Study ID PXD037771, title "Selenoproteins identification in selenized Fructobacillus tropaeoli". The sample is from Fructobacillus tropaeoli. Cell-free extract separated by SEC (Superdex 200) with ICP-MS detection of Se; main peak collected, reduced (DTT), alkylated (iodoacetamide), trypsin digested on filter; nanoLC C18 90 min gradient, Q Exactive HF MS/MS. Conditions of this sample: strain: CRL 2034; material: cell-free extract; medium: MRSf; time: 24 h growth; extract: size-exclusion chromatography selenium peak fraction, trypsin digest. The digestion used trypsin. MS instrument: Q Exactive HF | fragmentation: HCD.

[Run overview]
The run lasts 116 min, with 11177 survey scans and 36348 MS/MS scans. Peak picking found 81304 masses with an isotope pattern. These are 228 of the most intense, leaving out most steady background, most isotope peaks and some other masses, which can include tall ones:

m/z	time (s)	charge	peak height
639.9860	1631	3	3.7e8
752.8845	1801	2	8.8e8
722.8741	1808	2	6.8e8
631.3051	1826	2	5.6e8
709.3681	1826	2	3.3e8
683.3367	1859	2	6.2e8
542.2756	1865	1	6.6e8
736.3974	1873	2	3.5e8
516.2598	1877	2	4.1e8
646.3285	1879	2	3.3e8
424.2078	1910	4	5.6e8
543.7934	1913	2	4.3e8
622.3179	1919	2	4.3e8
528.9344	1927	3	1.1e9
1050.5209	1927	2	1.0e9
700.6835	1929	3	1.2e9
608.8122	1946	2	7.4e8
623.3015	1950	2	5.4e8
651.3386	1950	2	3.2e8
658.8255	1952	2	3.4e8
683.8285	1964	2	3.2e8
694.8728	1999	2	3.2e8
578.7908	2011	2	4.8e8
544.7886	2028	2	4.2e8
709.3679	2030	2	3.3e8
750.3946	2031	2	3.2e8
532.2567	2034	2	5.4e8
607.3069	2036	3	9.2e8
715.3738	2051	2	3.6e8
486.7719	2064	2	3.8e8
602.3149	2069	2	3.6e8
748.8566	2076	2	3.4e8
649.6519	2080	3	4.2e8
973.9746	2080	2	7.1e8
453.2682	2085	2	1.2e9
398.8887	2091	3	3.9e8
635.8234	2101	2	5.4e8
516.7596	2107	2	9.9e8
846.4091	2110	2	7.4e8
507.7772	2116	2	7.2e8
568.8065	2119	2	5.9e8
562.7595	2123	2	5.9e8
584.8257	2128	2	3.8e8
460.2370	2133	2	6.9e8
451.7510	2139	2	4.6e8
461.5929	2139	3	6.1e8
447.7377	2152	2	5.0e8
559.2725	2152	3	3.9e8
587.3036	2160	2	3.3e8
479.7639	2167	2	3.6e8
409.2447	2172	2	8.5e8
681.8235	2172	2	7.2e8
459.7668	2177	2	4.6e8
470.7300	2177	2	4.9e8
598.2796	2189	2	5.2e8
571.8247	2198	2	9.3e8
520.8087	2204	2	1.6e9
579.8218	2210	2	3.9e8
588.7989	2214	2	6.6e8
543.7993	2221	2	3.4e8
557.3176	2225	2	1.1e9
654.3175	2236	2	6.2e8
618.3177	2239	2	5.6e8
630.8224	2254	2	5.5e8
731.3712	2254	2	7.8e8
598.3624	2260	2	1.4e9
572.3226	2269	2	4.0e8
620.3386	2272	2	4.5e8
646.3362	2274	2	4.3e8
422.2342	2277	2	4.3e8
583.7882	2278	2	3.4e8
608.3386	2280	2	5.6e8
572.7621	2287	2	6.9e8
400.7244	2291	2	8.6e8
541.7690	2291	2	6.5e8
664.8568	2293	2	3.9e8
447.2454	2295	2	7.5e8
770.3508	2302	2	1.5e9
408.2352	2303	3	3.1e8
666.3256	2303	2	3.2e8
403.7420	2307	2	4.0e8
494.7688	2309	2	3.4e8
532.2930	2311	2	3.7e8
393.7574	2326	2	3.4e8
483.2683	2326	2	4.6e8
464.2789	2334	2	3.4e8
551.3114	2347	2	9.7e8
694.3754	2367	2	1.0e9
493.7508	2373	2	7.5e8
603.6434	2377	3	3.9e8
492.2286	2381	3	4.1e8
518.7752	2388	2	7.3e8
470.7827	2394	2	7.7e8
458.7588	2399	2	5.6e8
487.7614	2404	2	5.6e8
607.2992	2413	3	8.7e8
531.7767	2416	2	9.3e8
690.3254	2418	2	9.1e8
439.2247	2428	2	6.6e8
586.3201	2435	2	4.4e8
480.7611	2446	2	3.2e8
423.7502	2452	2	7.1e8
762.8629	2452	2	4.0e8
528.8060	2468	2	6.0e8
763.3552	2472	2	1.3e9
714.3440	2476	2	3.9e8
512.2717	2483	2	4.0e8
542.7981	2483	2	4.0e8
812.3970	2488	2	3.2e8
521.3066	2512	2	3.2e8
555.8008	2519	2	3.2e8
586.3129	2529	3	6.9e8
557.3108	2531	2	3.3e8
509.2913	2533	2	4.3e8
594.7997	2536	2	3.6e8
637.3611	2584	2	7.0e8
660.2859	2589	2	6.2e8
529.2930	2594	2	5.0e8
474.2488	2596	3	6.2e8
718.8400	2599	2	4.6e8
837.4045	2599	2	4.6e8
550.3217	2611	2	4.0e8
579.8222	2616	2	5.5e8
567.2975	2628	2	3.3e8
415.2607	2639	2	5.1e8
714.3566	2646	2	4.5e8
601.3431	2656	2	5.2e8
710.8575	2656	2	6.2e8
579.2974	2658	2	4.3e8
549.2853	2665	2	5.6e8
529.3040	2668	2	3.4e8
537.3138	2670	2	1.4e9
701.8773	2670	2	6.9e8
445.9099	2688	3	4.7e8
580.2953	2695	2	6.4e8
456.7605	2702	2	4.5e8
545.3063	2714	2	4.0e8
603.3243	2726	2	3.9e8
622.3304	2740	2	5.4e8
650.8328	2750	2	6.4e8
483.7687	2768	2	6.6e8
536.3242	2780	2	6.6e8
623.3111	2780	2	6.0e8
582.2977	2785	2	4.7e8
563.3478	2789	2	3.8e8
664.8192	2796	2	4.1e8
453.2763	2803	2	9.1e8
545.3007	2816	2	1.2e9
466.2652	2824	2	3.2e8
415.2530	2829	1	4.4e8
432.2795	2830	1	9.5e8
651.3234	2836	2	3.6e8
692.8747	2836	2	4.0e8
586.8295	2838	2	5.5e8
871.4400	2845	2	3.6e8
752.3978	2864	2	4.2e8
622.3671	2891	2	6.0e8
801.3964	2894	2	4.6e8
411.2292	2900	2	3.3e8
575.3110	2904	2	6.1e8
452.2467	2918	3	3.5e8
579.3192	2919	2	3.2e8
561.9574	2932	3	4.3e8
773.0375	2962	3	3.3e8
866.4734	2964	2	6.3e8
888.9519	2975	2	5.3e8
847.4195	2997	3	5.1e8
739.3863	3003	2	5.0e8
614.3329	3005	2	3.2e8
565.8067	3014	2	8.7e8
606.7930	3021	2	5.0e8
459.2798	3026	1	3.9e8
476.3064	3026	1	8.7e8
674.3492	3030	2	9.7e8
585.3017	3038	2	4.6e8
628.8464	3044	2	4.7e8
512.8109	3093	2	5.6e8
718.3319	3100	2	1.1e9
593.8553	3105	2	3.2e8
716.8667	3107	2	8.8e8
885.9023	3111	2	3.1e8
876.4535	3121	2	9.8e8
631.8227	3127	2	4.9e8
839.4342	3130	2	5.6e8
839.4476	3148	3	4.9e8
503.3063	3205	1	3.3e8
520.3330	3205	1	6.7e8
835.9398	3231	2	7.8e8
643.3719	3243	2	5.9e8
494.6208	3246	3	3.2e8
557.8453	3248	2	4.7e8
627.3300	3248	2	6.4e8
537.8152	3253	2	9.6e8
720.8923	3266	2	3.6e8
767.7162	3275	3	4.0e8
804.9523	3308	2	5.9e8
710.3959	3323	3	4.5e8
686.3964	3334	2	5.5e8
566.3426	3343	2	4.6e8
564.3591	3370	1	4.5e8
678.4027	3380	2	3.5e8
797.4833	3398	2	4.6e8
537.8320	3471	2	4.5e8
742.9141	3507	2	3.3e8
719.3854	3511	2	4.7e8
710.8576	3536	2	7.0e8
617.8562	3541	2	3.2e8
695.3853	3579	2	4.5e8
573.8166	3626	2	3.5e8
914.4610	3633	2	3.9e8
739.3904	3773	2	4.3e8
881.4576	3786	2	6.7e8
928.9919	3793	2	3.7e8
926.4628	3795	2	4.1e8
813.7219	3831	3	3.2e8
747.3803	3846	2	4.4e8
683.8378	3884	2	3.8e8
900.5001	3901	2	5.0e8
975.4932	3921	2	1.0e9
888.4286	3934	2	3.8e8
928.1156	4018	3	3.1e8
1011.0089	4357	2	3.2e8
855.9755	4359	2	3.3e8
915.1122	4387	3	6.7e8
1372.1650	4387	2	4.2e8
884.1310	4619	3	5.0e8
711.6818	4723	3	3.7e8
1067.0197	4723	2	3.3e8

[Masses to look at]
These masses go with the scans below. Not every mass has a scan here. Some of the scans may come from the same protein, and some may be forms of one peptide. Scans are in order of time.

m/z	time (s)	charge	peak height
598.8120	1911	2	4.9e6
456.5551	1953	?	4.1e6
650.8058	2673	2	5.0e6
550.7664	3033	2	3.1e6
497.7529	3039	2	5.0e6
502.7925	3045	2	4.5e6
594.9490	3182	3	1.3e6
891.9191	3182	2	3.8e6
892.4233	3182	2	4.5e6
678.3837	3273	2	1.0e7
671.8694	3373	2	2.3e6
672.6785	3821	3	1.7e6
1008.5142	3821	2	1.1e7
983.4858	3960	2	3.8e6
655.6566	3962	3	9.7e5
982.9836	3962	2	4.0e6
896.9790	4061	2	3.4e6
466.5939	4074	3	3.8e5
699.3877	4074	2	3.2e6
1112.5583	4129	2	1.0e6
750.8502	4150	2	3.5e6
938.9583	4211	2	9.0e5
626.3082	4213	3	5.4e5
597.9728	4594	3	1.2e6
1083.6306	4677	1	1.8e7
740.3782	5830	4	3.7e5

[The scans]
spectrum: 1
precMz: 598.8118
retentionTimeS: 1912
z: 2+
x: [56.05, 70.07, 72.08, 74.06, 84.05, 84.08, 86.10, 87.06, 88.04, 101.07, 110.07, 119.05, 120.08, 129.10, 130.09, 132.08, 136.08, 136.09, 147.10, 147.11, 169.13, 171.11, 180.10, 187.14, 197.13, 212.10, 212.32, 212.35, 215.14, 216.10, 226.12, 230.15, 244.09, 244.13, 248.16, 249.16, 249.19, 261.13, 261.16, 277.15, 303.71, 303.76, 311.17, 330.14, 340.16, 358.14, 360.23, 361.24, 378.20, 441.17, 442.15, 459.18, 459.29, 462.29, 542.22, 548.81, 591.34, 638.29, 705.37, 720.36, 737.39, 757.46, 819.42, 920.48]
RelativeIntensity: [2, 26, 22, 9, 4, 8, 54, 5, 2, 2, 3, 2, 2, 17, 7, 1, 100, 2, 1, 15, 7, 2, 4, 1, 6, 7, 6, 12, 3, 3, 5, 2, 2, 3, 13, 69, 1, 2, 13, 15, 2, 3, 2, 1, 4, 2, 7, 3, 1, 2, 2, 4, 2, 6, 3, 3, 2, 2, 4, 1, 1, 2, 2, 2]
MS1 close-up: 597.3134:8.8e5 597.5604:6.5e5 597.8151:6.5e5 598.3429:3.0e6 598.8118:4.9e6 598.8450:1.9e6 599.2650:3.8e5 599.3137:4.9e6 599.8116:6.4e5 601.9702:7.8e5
Fragment annotation: 147.11 y1 +K; 248.16 y2 +T; 361.24 y3 +I; 462.29 y4 +T; 591.34 y5 +E; 705.37 y6 +N; 819.42 y7 +N; 920.48 y8 +T; 277.15 b2 +YL; 378.20 b3 +T; 129.10 y1-H2O; 130.09 y1-NH3; 230.15 y2-H2O; 249.16 a2; 187.14 internal-LT-CO; 215.14 internal-LT; 216.10 internal-TN; 244.09 internal-NE; 330.14 internal-TNN; 358.14 internal-NNE; 459.18 internal-TNNE; 74.06 T immonium; 84.05 E-H2O immonium; 84.08 K-NH3 immonium; 86.10 L/I immonium; 87.06 N immonium; 136.08 Y immonium
Assignment: YLTNNETITK (prob. 99%)
Source protein: Transcription-repair-coupling factor (mfd, A0ABM9MTP8)
Likely also present: VPNQGQLVVNK, 2+, precursor 598.34. Ions: 197.13 b2; 261.16 y2; 311.17 b3; 360.23 y3; 459.29 y4; 737.39 b7; 757.46 y7

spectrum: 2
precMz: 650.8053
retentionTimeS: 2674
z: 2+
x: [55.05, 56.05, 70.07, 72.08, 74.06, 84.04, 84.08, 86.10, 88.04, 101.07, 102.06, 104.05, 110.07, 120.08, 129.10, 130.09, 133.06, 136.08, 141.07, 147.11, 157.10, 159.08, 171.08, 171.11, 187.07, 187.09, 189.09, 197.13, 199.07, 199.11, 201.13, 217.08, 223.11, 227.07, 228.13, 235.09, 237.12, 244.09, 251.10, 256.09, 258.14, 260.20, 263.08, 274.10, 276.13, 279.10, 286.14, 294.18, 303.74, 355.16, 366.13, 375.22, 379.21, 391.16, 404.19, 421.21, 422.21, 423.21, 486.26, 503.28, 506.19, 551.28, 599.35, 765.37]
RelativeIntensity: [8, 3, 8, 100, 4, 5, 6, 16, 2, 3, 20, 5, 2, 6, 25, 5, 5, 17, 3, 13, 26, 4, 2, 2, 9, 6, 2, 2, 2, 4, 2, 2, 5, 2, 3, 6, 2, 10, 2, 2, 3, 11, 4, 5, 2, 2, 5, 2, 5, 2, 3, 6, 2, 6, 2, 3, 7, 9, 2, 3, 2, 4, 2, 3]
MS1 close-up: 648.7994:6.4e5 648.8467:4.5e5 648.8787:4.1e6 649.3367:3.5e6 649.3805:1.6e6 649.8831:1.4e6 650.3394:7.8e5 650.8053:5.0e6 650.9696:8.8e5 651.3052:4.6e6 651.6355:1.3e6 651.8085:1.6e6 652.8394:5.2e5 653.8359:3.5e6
Fragment annotation: 147.11 y1 +K; 260.20 y2 +L; 375.22 y3 +D; 503.28 y4 +Q; 765.37 y6 +DF; 157.10 b2 +VG; 286.14 b3 +E; 130.09 y1-NH3; 486.26 y4-NH3; 355.16 b4-H2O; 129.10 a2; 258.14 a3; 159.08 internal-GE-CO; 187.07 internal-GE; 189.09 internal-ES-CO; 199.07 internal-ES-H2O; 217.08 internal-ES; 223.11 internal-SY-CO; 244.09 internal-QD; 251.10 internal-SY; 256.09 internal-GES-H2O; 274.10 internal-GES; 276.13 internal-FQ; 279.10 internal-YD; 366.13 internal-SYD; 391.16 internal-DFQ; 72.08 V immonium; 84.04 E-H2O immonium; 84.08 K-NH3 immonium; 86.10 L/I immonium; 88.04 D immonium; 101.07 Q immonium; 102.06 E immonium; 120.08 F immonium; 136.08 Y immonium
Assignment: VGESYDFQDLK (prob. 99%)
Source protein: Transcription-repair-coupling factor (mfd, A0ABM9MTP8)

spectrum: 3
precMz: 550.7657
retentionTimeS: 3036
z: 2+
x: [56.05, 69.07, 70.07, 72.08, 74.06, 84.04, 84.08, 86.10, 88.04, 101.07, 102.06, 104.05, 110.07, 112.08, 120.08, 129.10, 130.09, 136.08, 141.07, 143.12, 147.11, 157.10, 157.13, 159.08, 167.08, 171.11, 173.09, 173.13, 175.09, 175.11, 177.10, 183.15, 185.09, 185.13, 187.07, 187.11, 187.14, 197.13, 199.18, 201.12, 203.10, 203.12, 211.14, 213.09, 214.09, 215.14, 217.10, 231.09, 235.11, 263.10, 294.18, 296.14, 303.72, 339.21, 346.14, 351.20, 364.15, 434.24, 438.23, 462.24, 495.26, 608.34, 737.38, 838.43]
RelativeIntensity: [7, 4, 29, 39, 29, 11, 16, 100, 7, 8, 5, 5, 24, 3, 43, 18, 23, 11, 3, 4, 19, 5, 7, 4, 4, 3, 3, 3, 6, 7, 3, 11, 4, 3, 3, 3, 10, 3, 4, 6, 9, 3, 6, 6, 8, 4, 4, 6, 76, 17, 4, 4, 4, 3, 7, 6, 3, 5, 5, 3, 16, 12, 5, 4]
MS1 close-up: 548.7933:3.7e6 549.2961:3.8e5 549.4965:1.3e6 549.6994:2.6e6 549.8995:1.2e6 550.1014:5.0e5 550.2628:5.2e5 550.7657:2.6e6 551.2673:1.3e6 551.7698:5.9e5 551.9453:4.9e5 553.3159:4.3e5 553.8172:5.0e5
Fragment annotation: 147.11 y1 +K; 294.18 y2 +F; 351.20 y3 +G; 438.23 y4 +S; 495.26 y5 +G; 608.34 y6 +L; 737.38 y7 +E; 838.43 y8 +T; 263.10 b2 +DF; 364.15 b3 +T; 129.10 y1-H2O; 130.09 y1-NH3; 346.14 b3-H2O; 88.04 a1; 235.11 a2; 143.12 internal-LG-CO; 171.11 internal-LG; 74.06 T immonium; 84.04 E-H2O immonium; 84.08 K-NH3 immonium; 86.10 L/I immonium; 102.06 E immonium; 120.08 F immonium
Assignment: DFTELGSGFK (prob. 99%)
Source protein: Transcription-repair-coupling factor (mfd, A0ABM9MTP8)

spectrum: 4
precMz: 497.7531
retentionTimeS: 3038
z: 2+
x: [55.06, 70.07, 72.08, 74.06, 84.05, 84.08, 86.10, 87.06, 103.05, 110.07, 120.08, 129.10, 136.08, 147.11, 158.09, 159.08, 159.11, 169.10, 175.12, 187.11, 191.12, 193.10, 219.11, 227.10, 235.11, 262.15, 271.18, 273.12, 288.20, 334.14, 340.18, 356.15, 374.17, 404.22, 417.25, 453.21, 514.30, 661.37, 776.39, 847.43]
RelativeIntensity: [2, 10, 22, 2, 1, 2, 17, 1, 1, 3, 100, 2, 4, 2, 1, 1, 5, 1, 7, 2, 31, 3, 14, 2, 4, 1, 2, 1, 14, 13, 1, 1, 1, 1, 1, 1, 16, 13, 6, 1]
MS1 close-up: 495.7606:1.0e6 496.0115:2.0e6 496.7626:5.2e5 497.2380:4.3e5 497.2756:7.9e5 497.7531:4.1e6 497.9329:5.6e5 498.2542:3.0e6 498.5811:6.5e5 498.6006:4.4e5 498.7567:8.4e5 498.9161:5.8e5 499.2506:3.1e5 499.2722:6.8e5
Fragment annotation: 175.12 y1 +R; 288.20 y2 +I; 417.25 y3 +E; 514.30 y4 +P; 661.37 y5 +F; 776.39 y6 +D; 847.43 y7 +A; 219.11 b2 +FA; 334.14 b3 +D; 158.09 y1-NH3; 271.18 y2-NH3; 191.12 a2; 227.10 internal-PE; 340.18 internal-PEI; 70.07 P immonium; 84.05 E-H2O immonium; 86.10 L/I immonium; 120.08 F immonium
Assignment: FADFPEIR (prob. 99%)
Source protein: Transcription-repair-coupling factor (mfd, A0ABM9MTP8)

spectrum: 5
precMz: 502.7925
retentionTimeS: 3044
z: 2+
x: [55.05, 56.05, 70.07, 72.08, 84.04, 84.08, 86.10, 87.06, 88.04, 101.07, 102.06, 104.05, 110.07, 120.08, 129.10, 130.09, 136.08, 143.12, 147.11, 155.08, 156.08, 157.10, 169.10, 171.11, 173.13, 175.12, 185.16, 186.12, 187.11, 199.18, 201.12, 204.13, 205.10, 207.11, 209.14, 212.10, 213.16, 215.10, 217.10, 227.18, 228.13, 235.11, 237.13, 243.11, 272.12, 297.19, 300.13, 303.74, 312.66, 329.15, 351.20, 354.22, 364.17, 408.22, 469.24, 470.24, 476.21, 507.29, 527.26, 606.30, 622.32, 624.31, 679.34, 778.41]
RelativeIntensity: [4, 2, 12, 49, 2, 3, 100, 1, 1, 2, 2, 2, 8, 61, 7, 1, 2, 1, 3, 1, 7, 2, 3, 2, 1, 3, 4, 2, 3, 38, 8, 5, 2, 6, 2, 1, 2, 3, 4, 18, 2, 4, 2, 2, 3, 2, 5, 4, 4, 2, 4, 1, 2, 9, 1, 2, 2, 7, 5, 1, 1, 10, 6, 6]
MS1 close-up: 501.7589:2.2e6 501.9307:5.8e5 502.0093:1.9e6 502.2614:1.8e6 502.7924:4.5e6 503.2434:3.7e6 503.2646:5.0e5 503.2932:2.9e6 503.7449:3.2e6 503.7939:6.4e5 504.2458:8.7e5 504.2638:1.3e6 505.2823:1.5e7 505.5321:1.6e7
Fragment annotation: 147.11 y1 +K; 204.13 y2 +G; 351.20 y3 +F; 408.22 y4 +G; 507.29 y5 +V; 622.32 y6 +D; 679.34 y7 +G; 778.41 y8 +V; 227.18 b2 +LL; 129.10 y1-H2O; 130.09 y1-NH3; 186.12 y2-H2O; 187.11 y2-NH3; 199.18 a2; 157.10 internal-VG; 185.16 internal-LV-CO; 205.10 internal-GF; 213.16 internal-LV; 215.10 internal-DV; 272.12 internal-VGD; 329.15 internal-GDVG; 72.08 V immonium; 84.08 K-NH3 immonium; 86.10 L/I immonium; 88.04 D immonium; 120.08 F immonium
Assignment: LLVGDVGFGK (prob. 99%)
Source protein: Transcription-repair-coupling factor (mfd, A0ABM9MTP8)

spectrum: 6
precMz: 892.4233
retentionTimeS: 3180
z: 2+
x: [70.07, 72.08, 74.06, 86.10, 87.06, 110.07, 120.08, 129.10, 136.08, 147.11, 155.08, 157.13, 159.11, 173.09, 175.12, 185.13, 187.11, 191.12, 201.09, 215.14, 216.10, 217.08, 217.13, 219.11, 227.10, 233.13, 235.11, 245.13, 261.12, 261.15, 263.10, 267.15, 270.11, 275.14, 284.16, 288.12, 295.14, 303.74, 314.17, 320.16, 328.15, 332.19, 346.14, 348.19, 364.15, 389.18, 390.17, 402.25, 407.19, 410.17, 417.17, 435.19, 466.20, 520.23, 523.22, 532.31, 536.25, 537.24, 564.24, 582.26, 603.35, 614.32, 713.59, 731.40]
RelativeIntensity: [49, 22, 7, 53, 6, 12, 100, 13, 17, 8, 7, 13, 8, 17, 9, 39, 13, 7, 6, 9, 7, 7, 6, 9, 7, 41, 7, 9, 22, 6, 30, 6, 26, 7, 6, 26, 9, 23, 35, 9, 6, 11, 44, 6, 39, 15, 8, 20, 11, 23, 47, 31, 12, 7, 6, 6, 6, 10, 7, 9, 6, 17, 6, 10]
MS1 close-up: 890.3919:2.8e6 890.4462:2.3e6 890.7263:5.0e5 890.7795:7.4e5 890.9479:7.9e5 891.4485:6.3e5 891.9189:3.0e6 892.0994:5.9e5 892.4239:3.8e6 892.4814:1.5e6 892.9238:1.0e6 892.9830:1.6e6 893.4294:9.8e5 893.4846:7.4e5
Fragment annotation: 175.12 y1 +R; 402.25 y3 +QV; 614.32 y5 +PD; 263.10 b2 +FD; 364.15 b3 +T; 435.19 b4 +A; 582.26 b5 +F; 346.14 b3-H2O; 417.17 b4-H2O; 564.24 b5-H2O; 235.11 a2; 407.19 a4; 155.08 internal-TA-H2O; 173.09 internal-TA; 191.12 internal-AF-CO; 217.08 internal-DT; 217.13 internal-FP-CO; 219.11 internal-AF; 227.10 internal-PE; 233.13 internal-PY-CO; 245.13 internal-FP; 261.12 internal-PY; 270.11 internal-DTA-H2O; 288.12 internal-DTA; 320.16 internal-TAF; 328.15 internal-PET; 70.07 P immonium; 72.08 V immonium; 74.06 T immonium; 120.08 F immonium; 136.08 Y immonium
Assignment: FDTAFPYPETPDQVR as its M+1 isotope (prob. 99%)
Source protein: Transcription-repair-coupling factor (mfd, A0ABM9MTP8)

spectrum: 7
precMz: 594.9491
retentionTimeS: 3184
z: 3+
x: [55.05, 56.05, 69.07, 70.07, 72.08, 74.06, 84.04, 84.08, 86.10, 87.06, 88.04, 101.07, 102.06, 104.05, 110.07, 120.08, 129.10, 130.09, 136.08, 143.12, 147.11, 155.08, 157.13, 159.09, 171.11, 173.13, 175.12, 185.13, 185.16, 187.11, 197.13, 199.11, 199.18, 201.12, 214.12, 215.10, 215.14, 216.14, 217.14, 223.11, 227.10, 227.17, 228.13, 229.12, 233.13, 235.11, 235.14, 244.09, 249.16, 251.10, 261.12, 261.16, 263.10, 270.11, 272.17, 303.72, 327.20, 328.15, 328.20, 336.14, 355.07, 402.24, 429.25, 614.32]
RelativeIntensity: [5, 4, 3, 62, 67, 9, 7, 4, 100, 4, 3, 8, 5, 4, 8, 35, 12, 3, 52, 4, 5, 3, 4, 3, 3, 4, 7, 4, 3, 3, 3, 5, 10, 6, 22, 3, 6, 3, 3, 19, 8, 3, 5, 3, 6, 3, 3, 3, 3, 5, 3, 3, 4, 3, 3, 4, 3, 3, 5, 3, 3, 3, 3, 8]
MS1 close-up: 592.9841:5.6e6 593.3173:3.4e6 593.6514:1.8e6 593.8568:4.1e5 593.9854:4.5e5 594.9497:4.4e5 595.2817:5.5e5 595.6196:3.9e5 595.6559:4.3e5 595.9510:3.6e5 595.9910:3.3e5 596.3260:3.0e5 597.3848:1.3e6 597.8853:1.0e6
Fragment annotation: 175.12 y1 +R; 402.24 y3 +QV; 614.32 y5 +PD; 263.10 b2 +FD; 235.11 a2; 328.15 internal-PET; 70.07 P immonium; 72.08 V immonium; 74.06 T immonium; 84.04 E-H2O immonium; 88.04 D immonium; 101.07 Q immonium; 102.06 E immonium; 120.08 F immonium; 136.08 Y immonium
Assignment: FDTAFPYPETPDQVR (prob. 90%)
Source protein: Transcription-repair-coupling factor (mfd, A0ABM9MTP8)

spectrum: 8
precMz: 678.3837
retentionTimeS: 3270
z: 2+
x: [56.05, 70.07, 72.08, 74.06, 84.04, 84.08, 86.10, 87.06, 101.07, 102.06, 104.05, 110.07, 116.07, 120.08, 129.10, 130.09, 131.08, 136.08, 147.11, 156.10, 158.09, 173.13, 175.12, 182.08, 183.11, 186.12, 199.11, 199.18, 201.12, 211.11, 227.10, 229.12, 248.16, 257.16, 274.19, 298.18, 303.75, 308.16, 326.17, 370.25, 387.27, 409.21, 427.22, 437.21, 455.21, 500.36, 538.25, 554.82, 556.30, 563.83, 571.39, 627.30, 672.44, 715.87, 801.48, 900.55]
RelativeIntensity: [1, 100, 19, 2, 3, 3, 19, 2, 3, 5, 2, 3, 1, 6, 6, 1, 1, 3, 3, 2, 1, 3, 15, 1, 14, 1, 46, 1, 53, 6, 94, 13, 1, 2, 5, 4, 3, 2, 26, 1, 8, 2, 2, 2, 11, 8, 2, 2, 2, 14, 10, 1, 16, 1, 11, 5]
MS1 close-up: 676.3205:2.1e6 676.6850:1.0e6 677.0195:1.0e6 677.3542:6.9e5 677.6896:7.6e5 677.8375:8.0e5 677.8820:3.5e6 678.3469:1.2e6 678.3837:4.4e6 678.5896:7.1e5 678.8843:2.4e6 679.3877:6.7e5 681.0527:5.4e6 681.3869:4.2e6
Fragment annotation: 175.12 y1 +R; 274.19 y2 +V; 387.27 y3 +L; 500.36 y4 +L; 571.39 y5 +A; 672.44 y6 +T; 801.48 y7 +E; 900.55 y8 +V; 563.83 y10 2+ +PE; 229.12 b2 +EV; 326.17 b3 +P; 455.21 b4 +E; 158.09 y1-NH3; 257.16 y2-NH3; 370.25 y3-NH3; 554.82 y10-H2O 2+; 211.11 b2-H2O; 308.16 b3-H2O; 102.06 a1; 201.12 a2; 298.18 a3; 427.22 a4; 199.11 internal-PE-CO; 227.10 internal-PE; 627.30 internal-PEVETA; 70.07 P immonium; 72.08 V immonium; 74.06 T immonium; 84.04 E-H2O immonium; 86.10 L/I immonium
Assignment: EVPEVETALLVR as its M+1 isotope (prob. 99%)
Source protein: N-acetyldiaminopimelate deacetylase (R53137_KAKDMLNK_00164, A0ABM9MMJ2)

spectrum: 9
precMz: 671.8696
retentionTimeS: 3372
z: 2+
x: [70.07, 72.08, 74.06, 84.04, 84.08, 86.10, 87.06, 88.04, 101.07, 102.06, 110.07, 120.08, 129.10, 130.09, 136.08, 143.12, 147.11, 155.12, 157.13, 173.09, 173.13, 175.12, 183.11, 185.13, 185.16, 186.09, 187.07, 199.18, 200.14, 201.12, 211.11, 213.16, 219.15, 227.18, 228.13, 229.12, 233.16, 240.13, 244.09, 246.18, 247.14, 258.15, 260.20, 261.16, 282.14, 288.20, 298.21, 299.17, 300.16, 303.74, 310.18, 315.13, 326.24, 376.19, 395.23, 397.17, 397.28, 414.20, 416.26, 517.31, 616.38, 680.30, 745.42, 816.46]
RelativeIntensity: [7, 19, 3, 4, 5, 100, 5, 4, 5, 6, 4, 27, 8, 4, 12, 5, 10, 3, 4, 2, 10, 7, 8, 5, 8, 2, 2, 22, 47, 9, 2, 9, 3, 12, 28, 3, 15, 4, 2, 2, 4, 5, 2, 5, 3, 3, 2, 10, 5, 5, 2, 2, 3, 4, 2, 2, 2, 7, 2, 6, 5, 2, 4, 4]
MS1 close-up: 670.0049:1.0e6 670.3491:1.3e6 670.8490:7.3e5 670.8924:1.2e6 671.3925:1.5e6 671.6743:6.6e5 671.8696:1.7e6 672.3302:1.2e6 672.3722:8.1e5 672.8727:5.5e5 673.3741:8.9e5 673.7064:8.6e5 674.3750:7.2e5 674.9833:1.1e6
Fragment annotation: 175.12 y1 +R; 288.20 y2 +I; 416.26 y3 +Q; 517.31 y4 +T; 616.38 y5 +V; 745.42 y6 +E; 816.46 y7 +A; 228.13 b2 +NL; 299.17 b3 +A; 414.20 b4 +D; 211.11 b2-NH3; 282.14 b3-NH3; 397.17 b4-NH3; 87.06 a1; 200.14 a2; 157.13 internal-LA-CO; 173.13 internal-VT-CO; 183.11 internal-VT-H2O; 185.13 internal-LA; 187.07 internal-AD; 201.12 internal-VT; 229.12 internal-DL; 300.16 internal-LAD; 72.08 V immonium; 74.06 T immonium; 84.04 E-H2O immonium; 86.10 L/I immonium; 88.04 D immonium; 101.07 Q immonium; 102.06 E immonium
Assignment: NLADLAEVTQIR (prob. 99%)
Source protein: Transcription-repair-coupling factor (mfd, A0ABM9MTP8)

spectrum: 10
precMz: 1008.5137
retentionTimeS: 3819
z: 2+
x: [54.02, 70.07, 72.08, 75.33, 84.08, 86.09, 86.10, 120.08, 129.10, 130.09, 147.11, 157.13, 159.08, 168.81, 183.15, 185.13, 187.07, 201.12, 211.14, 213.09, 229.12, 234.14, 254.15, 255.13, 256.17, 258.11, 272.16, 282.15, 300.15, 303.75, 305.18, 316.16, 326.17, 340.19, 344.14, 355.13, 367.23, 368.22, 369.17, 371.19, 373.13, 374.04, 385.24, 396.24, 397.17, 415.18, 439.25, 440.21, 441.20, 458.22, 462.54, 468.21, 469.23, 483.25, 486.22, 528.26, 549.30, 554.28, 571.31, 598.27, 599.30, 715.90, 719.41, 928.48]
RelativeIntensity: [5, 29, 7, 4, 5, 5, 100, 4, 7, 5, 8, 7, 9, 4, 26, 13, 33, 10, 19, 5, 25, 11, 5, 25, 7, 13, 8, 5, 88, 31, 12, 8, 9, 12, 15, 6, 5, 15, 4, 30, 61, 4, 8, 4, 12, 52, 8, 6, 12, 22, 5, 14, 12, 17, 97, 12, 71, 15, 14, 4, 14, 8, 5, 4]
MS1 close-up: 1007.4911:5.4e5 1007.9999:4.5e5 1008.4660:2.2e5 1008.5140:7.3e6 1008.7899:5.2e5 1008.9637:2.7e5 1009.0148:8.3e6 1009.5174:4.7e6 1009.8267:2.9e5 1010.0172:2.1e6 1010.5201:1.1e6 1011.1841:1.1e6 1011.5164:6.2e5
Fragment annotation: 147.11 y1 +K; 234.14 y2 +S; 305.18 y3 +A; 549.30 y5 +PF; 719.41 y7 +GL; 187.07 b2 +AD; 300.15 b3 +I; 415.18 b4 +D; 486.22 b5 +A; 599.30 b6 +L; 129.10 y1-H2O; 130.09 y1-NH3; 282.15 b3-H2O; 397.17 b4-H2O; 468.21 b5-H2O; 159.08 a2; 272.16 a3; 458.22 a5; 571.31 a6; 157.13 internal-AL-CO; 183.15 internal-LP-CO; 185.13 internal-AL; 201.12 internal-DI-CO; 211.14 internal-LP; 229.12 internal-DI; 316.16 internal-PFA; 340.19 internal-PIE; 344.14 internal-DID; 469.23 internal-PIEE; 598.27 internal-PIEEE; 70.07 P immonium; 84.08 K-NH3 immonium; 86.10 L/I immonium; 120.08 F immonium
Assignment: ADIDALPIEEETGLPFASK (prob. 99%)
Source protein: N-acetyldiaminopimelate deacetylase (R53137_KAKDMLNK_00164, A0ABM9MMJ2)

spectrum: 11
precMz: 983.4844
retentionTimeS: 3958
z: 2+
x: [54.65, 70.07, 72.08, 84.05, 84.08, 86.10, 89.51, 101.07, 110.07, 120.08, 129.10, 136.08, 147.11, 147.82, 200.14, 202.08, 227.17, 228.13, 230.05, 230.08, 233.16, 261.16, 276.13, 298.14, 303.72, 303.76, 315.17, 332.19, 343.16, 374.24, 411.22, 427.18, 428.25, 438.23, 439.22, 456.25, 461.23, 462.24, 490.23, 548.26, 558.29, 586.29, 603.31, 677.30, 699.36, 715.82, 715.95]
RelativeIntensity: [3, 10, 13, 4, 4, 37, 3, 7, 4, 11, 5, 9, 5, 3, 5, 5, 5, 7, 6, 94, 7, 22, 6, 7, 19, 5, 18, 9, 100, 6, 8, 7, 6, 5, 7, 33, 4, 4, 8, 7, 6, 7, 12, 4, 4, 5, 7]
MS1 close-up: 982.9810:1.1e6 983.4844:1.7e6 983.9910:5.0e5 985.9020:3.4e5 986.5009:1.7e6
Fragment annotation: 147.11 y1 +K; 261.16 y3 +GG; 332.19 y4 +A; 461.23 y5 +E; 548.26 y6 +S; 230.08 b2 +DN; 343.16 b3 +L; 456.25 b4 +I; 603.31 b5 +F; 129.10 y1-H2O; 438.23 b4-H2O; 439.22 b4-NH3; 586.29 b5-NH3; 202.08 a2; 315.17 a3; 428.25 a4; 200.14 internal-NL-CO; 227.17 internal-LI; 228.13 internal-NL; 276.13 internal-FQ; 298.14 internal-PAE; 427.18 internal-PAEE; 70.07 P immonium; 84.05 E-H2O immonium; 84.08 K-NH3 immonium; 86.10 L/I immonium; 101.07 Q immonium; 120.08 F immonium
Assignment: DNLIFIFQPAEESEAGGK as its M+1 isotope (prob. 99%)
Source protein: N-acetyldiaminopimelate deacetylase (R53137_KAKDMLNK_00164, A0ABM9MMJ2)

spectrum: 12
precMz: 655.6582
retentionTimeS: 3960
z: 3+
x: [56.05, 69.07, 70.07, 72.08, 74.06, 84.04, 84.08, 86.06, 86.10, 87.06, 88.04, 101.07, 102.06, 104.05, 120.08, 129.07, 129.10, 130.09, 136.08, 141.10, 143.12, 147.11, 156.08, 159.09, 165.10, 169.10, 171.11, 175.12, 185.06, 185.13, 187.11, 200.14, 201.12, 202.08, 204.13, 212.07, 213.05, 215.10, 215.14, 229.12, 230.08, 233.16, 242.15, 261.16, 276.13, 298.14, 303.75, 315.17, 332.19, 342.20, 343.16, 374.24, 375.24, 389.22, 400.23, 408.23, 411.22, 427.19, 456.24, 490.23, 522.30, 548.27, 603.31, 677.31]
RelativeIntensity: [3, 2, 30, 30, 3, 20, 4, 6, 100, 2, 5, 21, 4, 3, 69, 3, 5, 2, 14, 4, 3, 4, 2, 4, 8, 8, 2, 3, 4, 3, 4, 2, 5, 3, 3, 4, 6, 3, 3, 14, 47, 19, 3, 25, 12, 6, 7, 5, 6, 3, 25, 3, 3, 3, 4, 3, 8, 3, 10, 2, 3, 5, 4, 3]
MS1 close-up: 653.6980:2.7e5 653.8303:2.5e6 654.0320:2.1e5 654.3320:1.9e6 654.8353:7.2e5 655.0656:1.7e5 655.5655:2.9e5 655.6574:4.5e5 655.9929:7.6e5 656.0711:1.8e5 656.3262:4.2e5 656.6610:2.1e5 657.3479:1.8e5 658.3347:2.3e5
Fragment annotation: 147.11 y1 +K; 74.06 y1 2+; 204.13 y2 +G; 261.16 y3 +G; 332.19 y4 +A; 548.27 y6 +SE; 677.31 y7 +E; 230.08 b2 +DN; 343.16 b3 +L; 456.24 b4 +I; 603.31 b5 +F; 129.10 y1-H2O; 130.09 y1-NH3; 187.11 y2-NH3; 212.07 b2-H2O; 213.05 b2-NH3; 88.04 a1; 202.08 a2; 315.17 a3; 129.07 internal-AG; 141.10 internal-PA-CO; 169.10 internal-PA; 276.13 internal-FQ; 298.14 internal-PAE; 374.24 internal-LIF; 389.22 internal-IFQ; 408.23 internal-FIF; 427.19 internal-PAEE; 70.07 P immonium; 84.04 E-H2O immonium; 84.08 K-NH3 immonium; 86.10 L/I immonium; 87.06 N immonium; 101.07 Q immonium; 102.06 E immonium; 120.08 F immonium
Assignment: DNLIFIFQPAEESEAGGK (prob. 99%)
Source protein: N-acetyldiaminopimelate deacetylase (R53137_KAKDMLNK_00164, A0ABM9MMJ2)

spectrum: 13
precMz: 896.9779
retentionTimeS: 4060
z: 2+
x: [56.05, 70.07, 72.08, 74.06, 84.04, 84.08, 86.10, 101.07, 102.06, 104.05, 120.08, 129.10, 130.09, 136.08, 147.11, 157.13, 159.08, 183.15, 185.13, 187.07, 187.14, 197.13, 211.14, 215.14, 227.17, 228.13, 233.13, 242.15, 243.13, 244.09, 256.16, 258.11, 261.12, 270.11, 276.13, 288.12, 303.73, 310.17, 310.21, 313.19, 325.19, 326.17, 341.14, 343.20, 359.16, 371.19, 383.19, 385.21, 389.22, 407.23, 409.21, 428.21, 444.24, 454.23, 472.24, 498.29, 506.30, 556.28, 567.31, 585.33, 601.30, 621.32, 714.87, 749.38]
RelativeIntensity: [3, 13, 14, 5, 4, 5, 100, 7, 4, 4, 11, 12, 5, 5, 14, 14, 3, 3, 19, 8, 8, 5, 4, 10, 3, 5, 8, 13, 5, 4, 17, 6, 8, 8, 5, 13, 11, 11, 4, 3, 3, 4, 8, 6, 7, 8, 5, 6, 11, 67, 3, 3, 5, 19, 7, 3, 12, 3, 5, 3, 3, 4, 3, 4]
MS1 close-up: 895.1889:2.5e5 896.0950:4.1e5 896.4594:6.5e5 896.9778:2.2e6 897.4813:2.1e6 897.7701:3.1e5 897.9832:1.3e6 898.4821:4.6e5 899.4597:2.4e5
Fragment annotation: 147.11 y1 +K; 310.17 y2 +Y; 407.23 y3 +P; 506.30 y4 +V; 621.32 y5 +D; 749.38 y6 +Q; 185.13 b2 +LA; 242.15 b3 +G; 371.19 b4 +E; 472.24 b5 +T; 585.33 b6 +I; 129.10 y1-H2O; 130.09 y1-NH3; 389.22 y3-H2O; 454.23 b5-H2O; 567.31 b6-H2O; 157.13 a2; 343.20 a4; 444.24 a5; 159.08 internal-GE-CO; 187.07 internal-GE; 187.14 internal-TI-CO; 197.13 internal-VP; 215.14 internal-TI; 233.13 internal-PY-CO; 244.09 internal-QD; 258.11 internal-AGE; 261.12 internal-PY; 270.11 internal-GET-H2O; 276.13 internal-FQ; 288.12 internal-GET; 313.19 internal-QAL; 359.16 internal-AGET; 428.21 internal-ALQD; 70.07 P immonium; 72.08 V immonium; 74.06 T immonium; 84.04 E-H2O immonium; 84.08 K-NH3 immonium; 86.10 L/I immonium; 101.07 Q immonium; 102.06 E immonium; 120.08 F immonium; 136.08 Y immonium
Assignment: LAGETIFQALQDVPYK (prob. 99%)
Source protein: Transcription-repair-coupling factor (mfd, A0ABM9MTP8)

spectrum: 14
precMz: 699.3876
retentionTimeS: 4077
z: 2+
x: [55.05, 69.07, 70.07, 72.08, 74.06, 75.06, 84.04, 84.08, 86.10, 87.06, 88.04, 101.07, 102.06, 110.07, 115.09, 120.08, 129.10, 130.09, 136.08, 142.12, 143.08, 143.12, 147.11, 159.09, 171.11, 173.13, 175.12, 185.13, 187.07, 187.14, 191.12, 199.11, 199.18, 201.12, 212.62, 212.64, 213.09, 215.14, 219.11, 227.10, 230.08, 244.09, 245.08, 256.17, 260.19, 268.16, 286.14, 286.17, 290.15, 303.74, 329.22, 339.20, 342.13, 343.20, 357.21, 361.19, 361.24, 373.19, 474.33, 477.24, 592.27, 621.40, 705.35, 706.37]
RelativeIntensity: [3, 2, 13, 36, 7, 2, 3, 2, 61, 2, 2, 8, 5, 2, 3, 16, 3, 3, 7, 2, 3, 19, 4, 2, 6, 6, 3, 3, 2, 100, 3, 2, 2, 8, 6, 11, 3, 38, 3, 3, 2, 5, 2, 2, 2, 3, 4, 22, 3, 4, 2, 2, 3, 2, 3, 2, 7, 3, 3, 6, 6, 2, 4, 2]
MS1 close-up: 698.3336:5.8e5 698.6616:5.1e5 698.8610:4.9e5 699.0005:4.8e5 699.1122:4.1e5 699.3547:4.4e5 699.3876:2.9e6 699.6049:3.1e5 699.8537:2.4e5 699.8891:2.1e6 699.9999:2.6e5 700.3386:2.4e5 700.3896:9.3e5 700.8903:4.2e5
Fragment annotation: 147.11 y1 +K; 260.19 y2 +I; 361.24 y3 +T; 474.33 y4 +L; 621.40 y5 +F; 215.14 b2 +TI; 286.17 b3 +A; 357.21 b4 +A; 129.10 y1-H2O; 130.09 y1-NH3; 268.16 b3-H2O; 339.20 b4-H2O; 74.06 a1; 187.14 a2; 329.22 a4; 115.09 internal-AA-CO; 143.08 internal-AA; 185.13 internal-IA; 191.12 internal-AF-CO; 219.11 internal-AF; 256.17 internal-IAA; 290.15 internal-AAF; 84.08 K-NH3 immonium; 86.10 L/I immonium; 88.04 D immonium; 120.08 F immonium
Assignment: TIAAFASDFLTIK (prob. 99%)
Source protein: N-acetyldiaminopimelate deacetylase (R53137_KAKDMLNK_00164, A0ABM9MMJ2)

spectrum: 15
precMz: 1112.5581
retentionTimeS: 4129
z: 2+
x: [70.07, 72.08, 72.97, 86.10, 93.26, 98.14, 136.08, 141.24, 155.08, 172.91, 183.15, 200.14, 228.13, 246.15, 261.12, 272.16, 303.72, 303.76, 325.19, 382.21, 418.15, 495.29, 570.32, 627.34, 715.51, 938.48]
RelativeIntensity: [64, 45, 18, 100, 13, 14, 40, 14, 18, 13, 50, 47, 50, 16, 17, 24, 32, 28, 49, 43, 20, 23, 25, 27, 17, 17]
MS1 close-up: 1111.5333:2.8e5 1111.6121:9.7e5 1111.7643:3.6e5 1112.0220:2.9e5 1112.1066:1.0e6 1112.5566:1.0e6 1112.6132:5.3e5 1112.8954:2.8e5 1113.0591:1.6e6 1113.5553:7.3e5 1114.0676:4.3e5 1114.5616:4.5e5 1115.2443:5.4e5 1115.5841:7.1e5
Fragment annotation: none
Assignment: no peptide assigned

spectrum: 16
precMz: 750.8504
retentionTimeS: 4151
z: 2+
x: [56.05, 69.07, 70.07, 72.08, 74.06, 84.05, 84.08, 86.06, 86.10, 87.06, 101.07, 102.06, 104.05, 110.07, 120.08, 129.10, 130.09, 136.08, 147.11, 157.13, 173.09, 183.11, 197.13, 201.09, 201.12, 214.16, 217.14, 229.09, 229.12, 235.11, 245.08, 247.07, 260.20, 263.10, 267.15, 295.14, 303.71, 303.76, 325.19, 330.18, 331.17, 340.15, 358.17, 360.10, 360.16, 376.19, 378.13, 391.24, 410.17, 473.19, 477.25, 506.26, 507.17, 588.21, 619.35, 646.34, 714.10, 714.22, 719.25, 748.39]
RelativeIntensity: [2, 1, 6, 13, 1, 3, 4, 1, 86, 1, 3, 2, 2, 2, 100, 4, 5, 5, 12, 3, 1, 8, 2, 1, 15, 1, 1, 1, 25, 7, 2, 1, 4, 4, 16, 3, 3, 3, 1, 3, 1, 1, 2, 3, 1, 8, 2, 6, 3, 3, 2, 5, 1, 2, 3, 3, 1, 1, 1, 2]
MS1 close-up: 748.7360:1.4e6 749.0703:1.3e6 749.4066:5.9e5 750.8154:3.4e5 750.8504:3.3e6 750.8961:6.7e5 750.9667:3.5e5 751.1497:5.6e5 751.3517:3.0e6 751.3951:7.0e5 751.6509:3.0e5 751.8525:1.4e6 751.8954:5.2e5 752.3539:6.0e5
Fragment annotation: 147.11 y1 +K; 260.20 y2 +I; 391.24 y3 +M; 506.26 y4 +D; 619.35 y5 +L; 748.39 y6 +E; 229.12 b2 +LD; 376.19 b3 +F; 129.10 y1-H2O; 130.09 y1-NH3; 201.12 a2; 235.11 internal-DF-CO; 245.08 internal-DE; 247.07 internal-DM; 263.10 internal-DF; 267.15 internal-FF-CO; 295.14 internal-FF; 360.10 internal-DDE; 360.16 internal-LDM; 378.13 internal-FDD; 410.17 internal-DFF; 473.19 internal-DDEL; 507.17 internal-FDDE; 84.05 E-H2O immonium; 84.08 K-NH3 immonium; 86.10 L/I immonium; 102.06 E immonium; 104.05 M immonium; 120.08 F immonium
Assignment: LDFFDDELDMIK (prob. 99%)
Source protein: Transcription-repair-coupling factor (mfd, A0ABM9MTP8)

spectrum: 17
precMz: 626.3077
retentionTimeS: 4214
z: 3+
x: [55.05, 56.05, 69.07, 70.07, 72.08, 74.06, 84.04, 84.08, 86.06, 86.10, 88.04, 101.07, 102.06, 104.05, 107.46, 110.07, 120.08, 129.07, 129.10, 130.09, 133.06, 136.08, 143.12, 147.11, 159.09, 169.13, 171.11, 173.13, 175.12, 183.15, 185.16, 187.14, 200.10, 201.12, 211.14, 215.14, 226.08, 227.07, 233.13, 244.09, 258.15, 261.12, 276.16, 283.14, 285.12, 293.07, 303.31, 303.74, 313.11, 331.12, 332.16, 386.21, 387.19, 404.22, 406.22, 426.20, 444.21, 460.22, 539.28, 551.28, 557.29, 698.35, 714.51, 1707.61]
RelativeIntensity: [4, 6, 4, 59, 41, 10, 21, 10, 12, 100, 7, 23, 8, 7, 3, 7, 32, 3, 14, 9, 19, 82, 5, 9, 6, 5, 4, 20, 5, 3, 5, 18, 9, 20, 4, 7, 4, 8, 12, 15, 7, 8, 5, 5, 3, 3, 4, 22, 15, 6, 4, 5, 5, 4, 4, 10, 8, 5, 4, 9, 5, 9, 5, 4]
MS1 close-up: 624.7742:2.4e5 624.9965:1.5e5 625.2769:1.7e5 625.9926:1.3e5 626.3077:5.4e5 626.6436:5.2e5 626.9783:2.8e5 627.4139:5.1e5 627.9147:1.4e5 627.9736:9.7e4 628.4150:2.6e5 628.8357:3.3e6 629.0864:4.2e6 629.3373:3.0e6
Fragment annotation: 147.11 y1 +K; 74.06 y1 2+; 276.16 y2 +E; 404.22 y3 +Q; 551.28 y4 +F; 698.35 y5 +F; 244.09 b2 +DQ; 331.12 b3 +S; 444.21 b4 +I; 557.29 b5 +L; 129.10 y1-H2O; 130.09 y1-NH3; 258.15 y2-H2O; 386.21 y3-H2O; 387.19 y3-NH3; 226.08 b2-H2O; 227.07 b2-NH3; 313.11 b3-H2O; 426.20 b4-H2O; 539.28 b5-H2O; 88.04 a1; 173.13 internal-SI-CO; 183.15 internal-LP-CO; 200.10 internal-AQ; 201.12 internal-SI; 211.14 internal-LP; 233.13 internal-PY-CO; 261.12 internal-PY; 332.16 internal-PYA; 460.22 internal-PYAQ; 70.07 P immonium; 84.04 E-H2O immonium; 84.08 K-NH3 immonium; 86.10 L/I immonium; 101.07 Q immonium; 102.06 E immonium; 120.08 F immonium; 136.08 Y immonium
Assignment: DQSILPYAQYFFQEK (prob. 99%)
Source protein: Transcription-repair-coupling factor (mfd, A0ABM9MTP8)

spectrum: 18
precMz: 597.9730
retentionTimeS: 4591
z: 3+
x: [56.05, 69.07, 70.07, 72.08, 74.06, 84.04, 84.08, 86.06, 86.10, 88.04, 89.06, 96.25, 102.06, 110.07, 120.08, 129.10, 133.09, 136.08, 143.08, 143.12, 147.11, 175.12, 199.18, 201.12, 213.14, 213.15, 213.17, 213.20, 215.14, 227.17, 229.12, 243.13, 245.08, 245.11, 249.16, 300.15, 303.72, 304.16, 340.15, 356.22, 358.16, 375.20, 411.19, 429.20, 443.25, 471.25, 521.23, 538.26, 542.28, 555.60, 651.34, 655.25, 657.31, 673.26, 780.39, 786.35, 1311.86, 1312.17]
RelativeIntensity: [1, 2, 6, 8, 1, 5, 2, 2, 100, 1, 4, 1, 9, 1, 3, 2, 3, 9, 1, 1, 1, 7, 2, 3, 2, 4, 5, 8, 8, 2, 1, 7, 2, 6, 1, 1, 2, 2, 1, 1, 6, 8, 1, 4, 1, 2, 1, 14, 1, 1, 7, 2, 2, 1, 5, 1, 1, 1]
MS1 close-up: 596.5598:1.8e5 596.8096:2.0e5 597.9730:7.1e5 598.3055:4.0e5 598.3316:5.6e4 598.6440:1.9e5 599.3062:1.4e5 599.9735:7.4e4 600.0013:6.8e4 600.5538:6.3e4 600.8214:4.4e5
Fragment annotation: 175.12 y1 +R; 304.16 y2 +E; 375.20 y3 +A; 538.26 y4 +Y; 651.34 y5 +L; 780.39 y6 +E; 243.13 b2 +IE; 358.16 b3 +D; 471.25 b4 +I; 542.28 b5 +A; 657.31 b6 +D; 786.35 b7 +E; 521.23 y4-NH3; 340.15 b3-H2O; 215.14 a2; 443.25 a4; 199.18 internal-LL-CO; 201.12 internal-DI-CO; 227.17 internal-LL; 229.12 internal-DI; 245.08 internal-ED; 300.15 internal-DIA; 356.22 internal-ELL; 429.20 internal-EDIA; 84.04 E-H2O immonium; 86.10 L/I immonium; 88.04 D immonium; 102.06 E immonium; 136.08 Y immonium
Assignment: IEDIADELLELYAER (prob. 99%)
Source protein: Transcription-repair-coupling factor (mfd, A0ABM9MTP8)

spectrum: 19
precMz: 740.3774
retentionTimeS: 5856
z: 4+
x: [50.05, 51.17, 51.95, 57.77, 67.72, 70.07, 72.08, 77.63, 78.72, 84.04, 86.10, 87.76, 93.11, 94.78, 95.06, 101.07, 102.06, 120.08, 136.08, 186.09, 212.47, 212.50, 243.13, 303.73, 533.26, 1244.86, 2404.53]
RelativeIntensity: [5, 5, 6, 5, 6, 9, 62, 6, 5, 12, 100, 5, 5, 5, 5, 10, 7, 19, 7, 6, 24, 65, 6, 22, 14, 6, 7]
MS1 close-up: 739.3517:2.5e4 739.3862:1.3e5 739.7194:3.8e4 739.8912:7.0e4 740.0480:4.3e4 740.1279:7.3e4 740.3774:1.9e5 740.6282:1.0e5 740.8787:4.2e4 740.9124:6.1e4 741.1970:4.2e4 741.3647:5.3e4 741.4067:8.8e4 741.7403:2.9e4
Fragment annotation: none
Assignment: unidentified

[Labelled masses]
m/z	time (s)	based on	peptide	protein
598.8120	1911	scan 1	YLTNNETITK	mfd
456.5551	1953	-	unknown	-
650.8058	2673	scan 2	VGESYDFQDLK	mfd
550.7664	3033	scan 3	DFTELGSGFK	mfd
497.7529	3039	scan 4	FADFPEIR	mfd
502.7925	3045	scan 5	LLVGDVGFGK	mfd
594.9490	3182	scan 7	FDTAFPYPETPDQVR	mfd
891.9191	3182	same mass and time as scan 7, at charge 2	FDTAFPYPETPDQVR	mfd
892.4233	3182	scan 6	FDTAFPYPETPDQVR as its M+1 isotope	mfd
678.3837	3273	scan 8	EVPEVETALLVR as its M+1 isotope	N-acetyldiaminopimelate deacetylase (A0ABM9MMJ2)
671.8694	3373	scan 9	NLADLAEVTQIR	mfd
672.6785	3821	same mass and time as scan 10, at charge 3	ADIDALPIEEETGLPFASK	N-acetyldiaminopimelate deacetylase (A0ABM9MMJ2)
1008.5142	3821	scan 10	ADIDALPIEEETGLPFASK	N-acetyldiaminopimelate deacetylase (A0ABM9MMJ2)
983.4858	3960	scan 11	DNLIFIFQPAEESEAGGK as its M+1 isotope	N-acetyldiaminopimelate deacetylase (A0ABM9MMJ2)
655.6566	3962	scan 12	DNLIFIFQPAEESEAGGK	N-acetyldiaminopimelate deacetylase (A0ABM9MMJ2)
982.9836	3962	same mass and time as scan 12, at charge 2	DNLIFIFQPAEESEAGGK	N-acetyldiaminopimelate deacetylase (A0ABM9MMJ2)
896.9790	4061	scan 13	LAGETIFQALQDVPYK	mfd
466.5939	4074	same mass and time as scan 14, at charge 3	TIAAFASDFLTIK	N-acetyldiaminopimelate deacetylase (A0ABM9MMJ2)
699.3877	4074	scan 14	TIAAFASDFLTIK	N-acetyldiaminopimelate deacetylase (A0ABM9MMJ2)
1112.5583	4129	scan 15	unknown	-
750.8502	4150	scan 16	LDFFDDELDMIK	mfd
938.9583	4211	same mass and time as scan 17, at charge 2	DQSILPYAQYFFQEK	mfd
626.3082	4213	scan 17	DQSILPYAQYFFQEK	mfd
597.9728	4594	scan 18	IEDIADELLELYAER	mfd
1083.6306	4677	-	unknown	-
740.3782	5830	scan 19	unknown	-

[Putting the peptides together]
- Scans 1, 2, 3, 4, 5, 6, 7, 9, 13, 16, 17 and 18: 11 peptides of Transcription-repair-coupling factor (mfd, A0ABM9MTP8). These scans cover residues 6-15, 142-152, 192-203, 277-291, 581-595, 613-627, 645-654, 693-700, 956-965, 1087-1098 and 1116-1131 of its 1179 residues.
- Scans 8, 10, 11, 12 and 14: 4 peptides of N-acetyldiaminopimelate deacetylase (R53137_KAKDMLNK_00164, A0ABM9MMJ2). These scans cover residues 35-59, 73-91 and 122-139 of its 383 residues.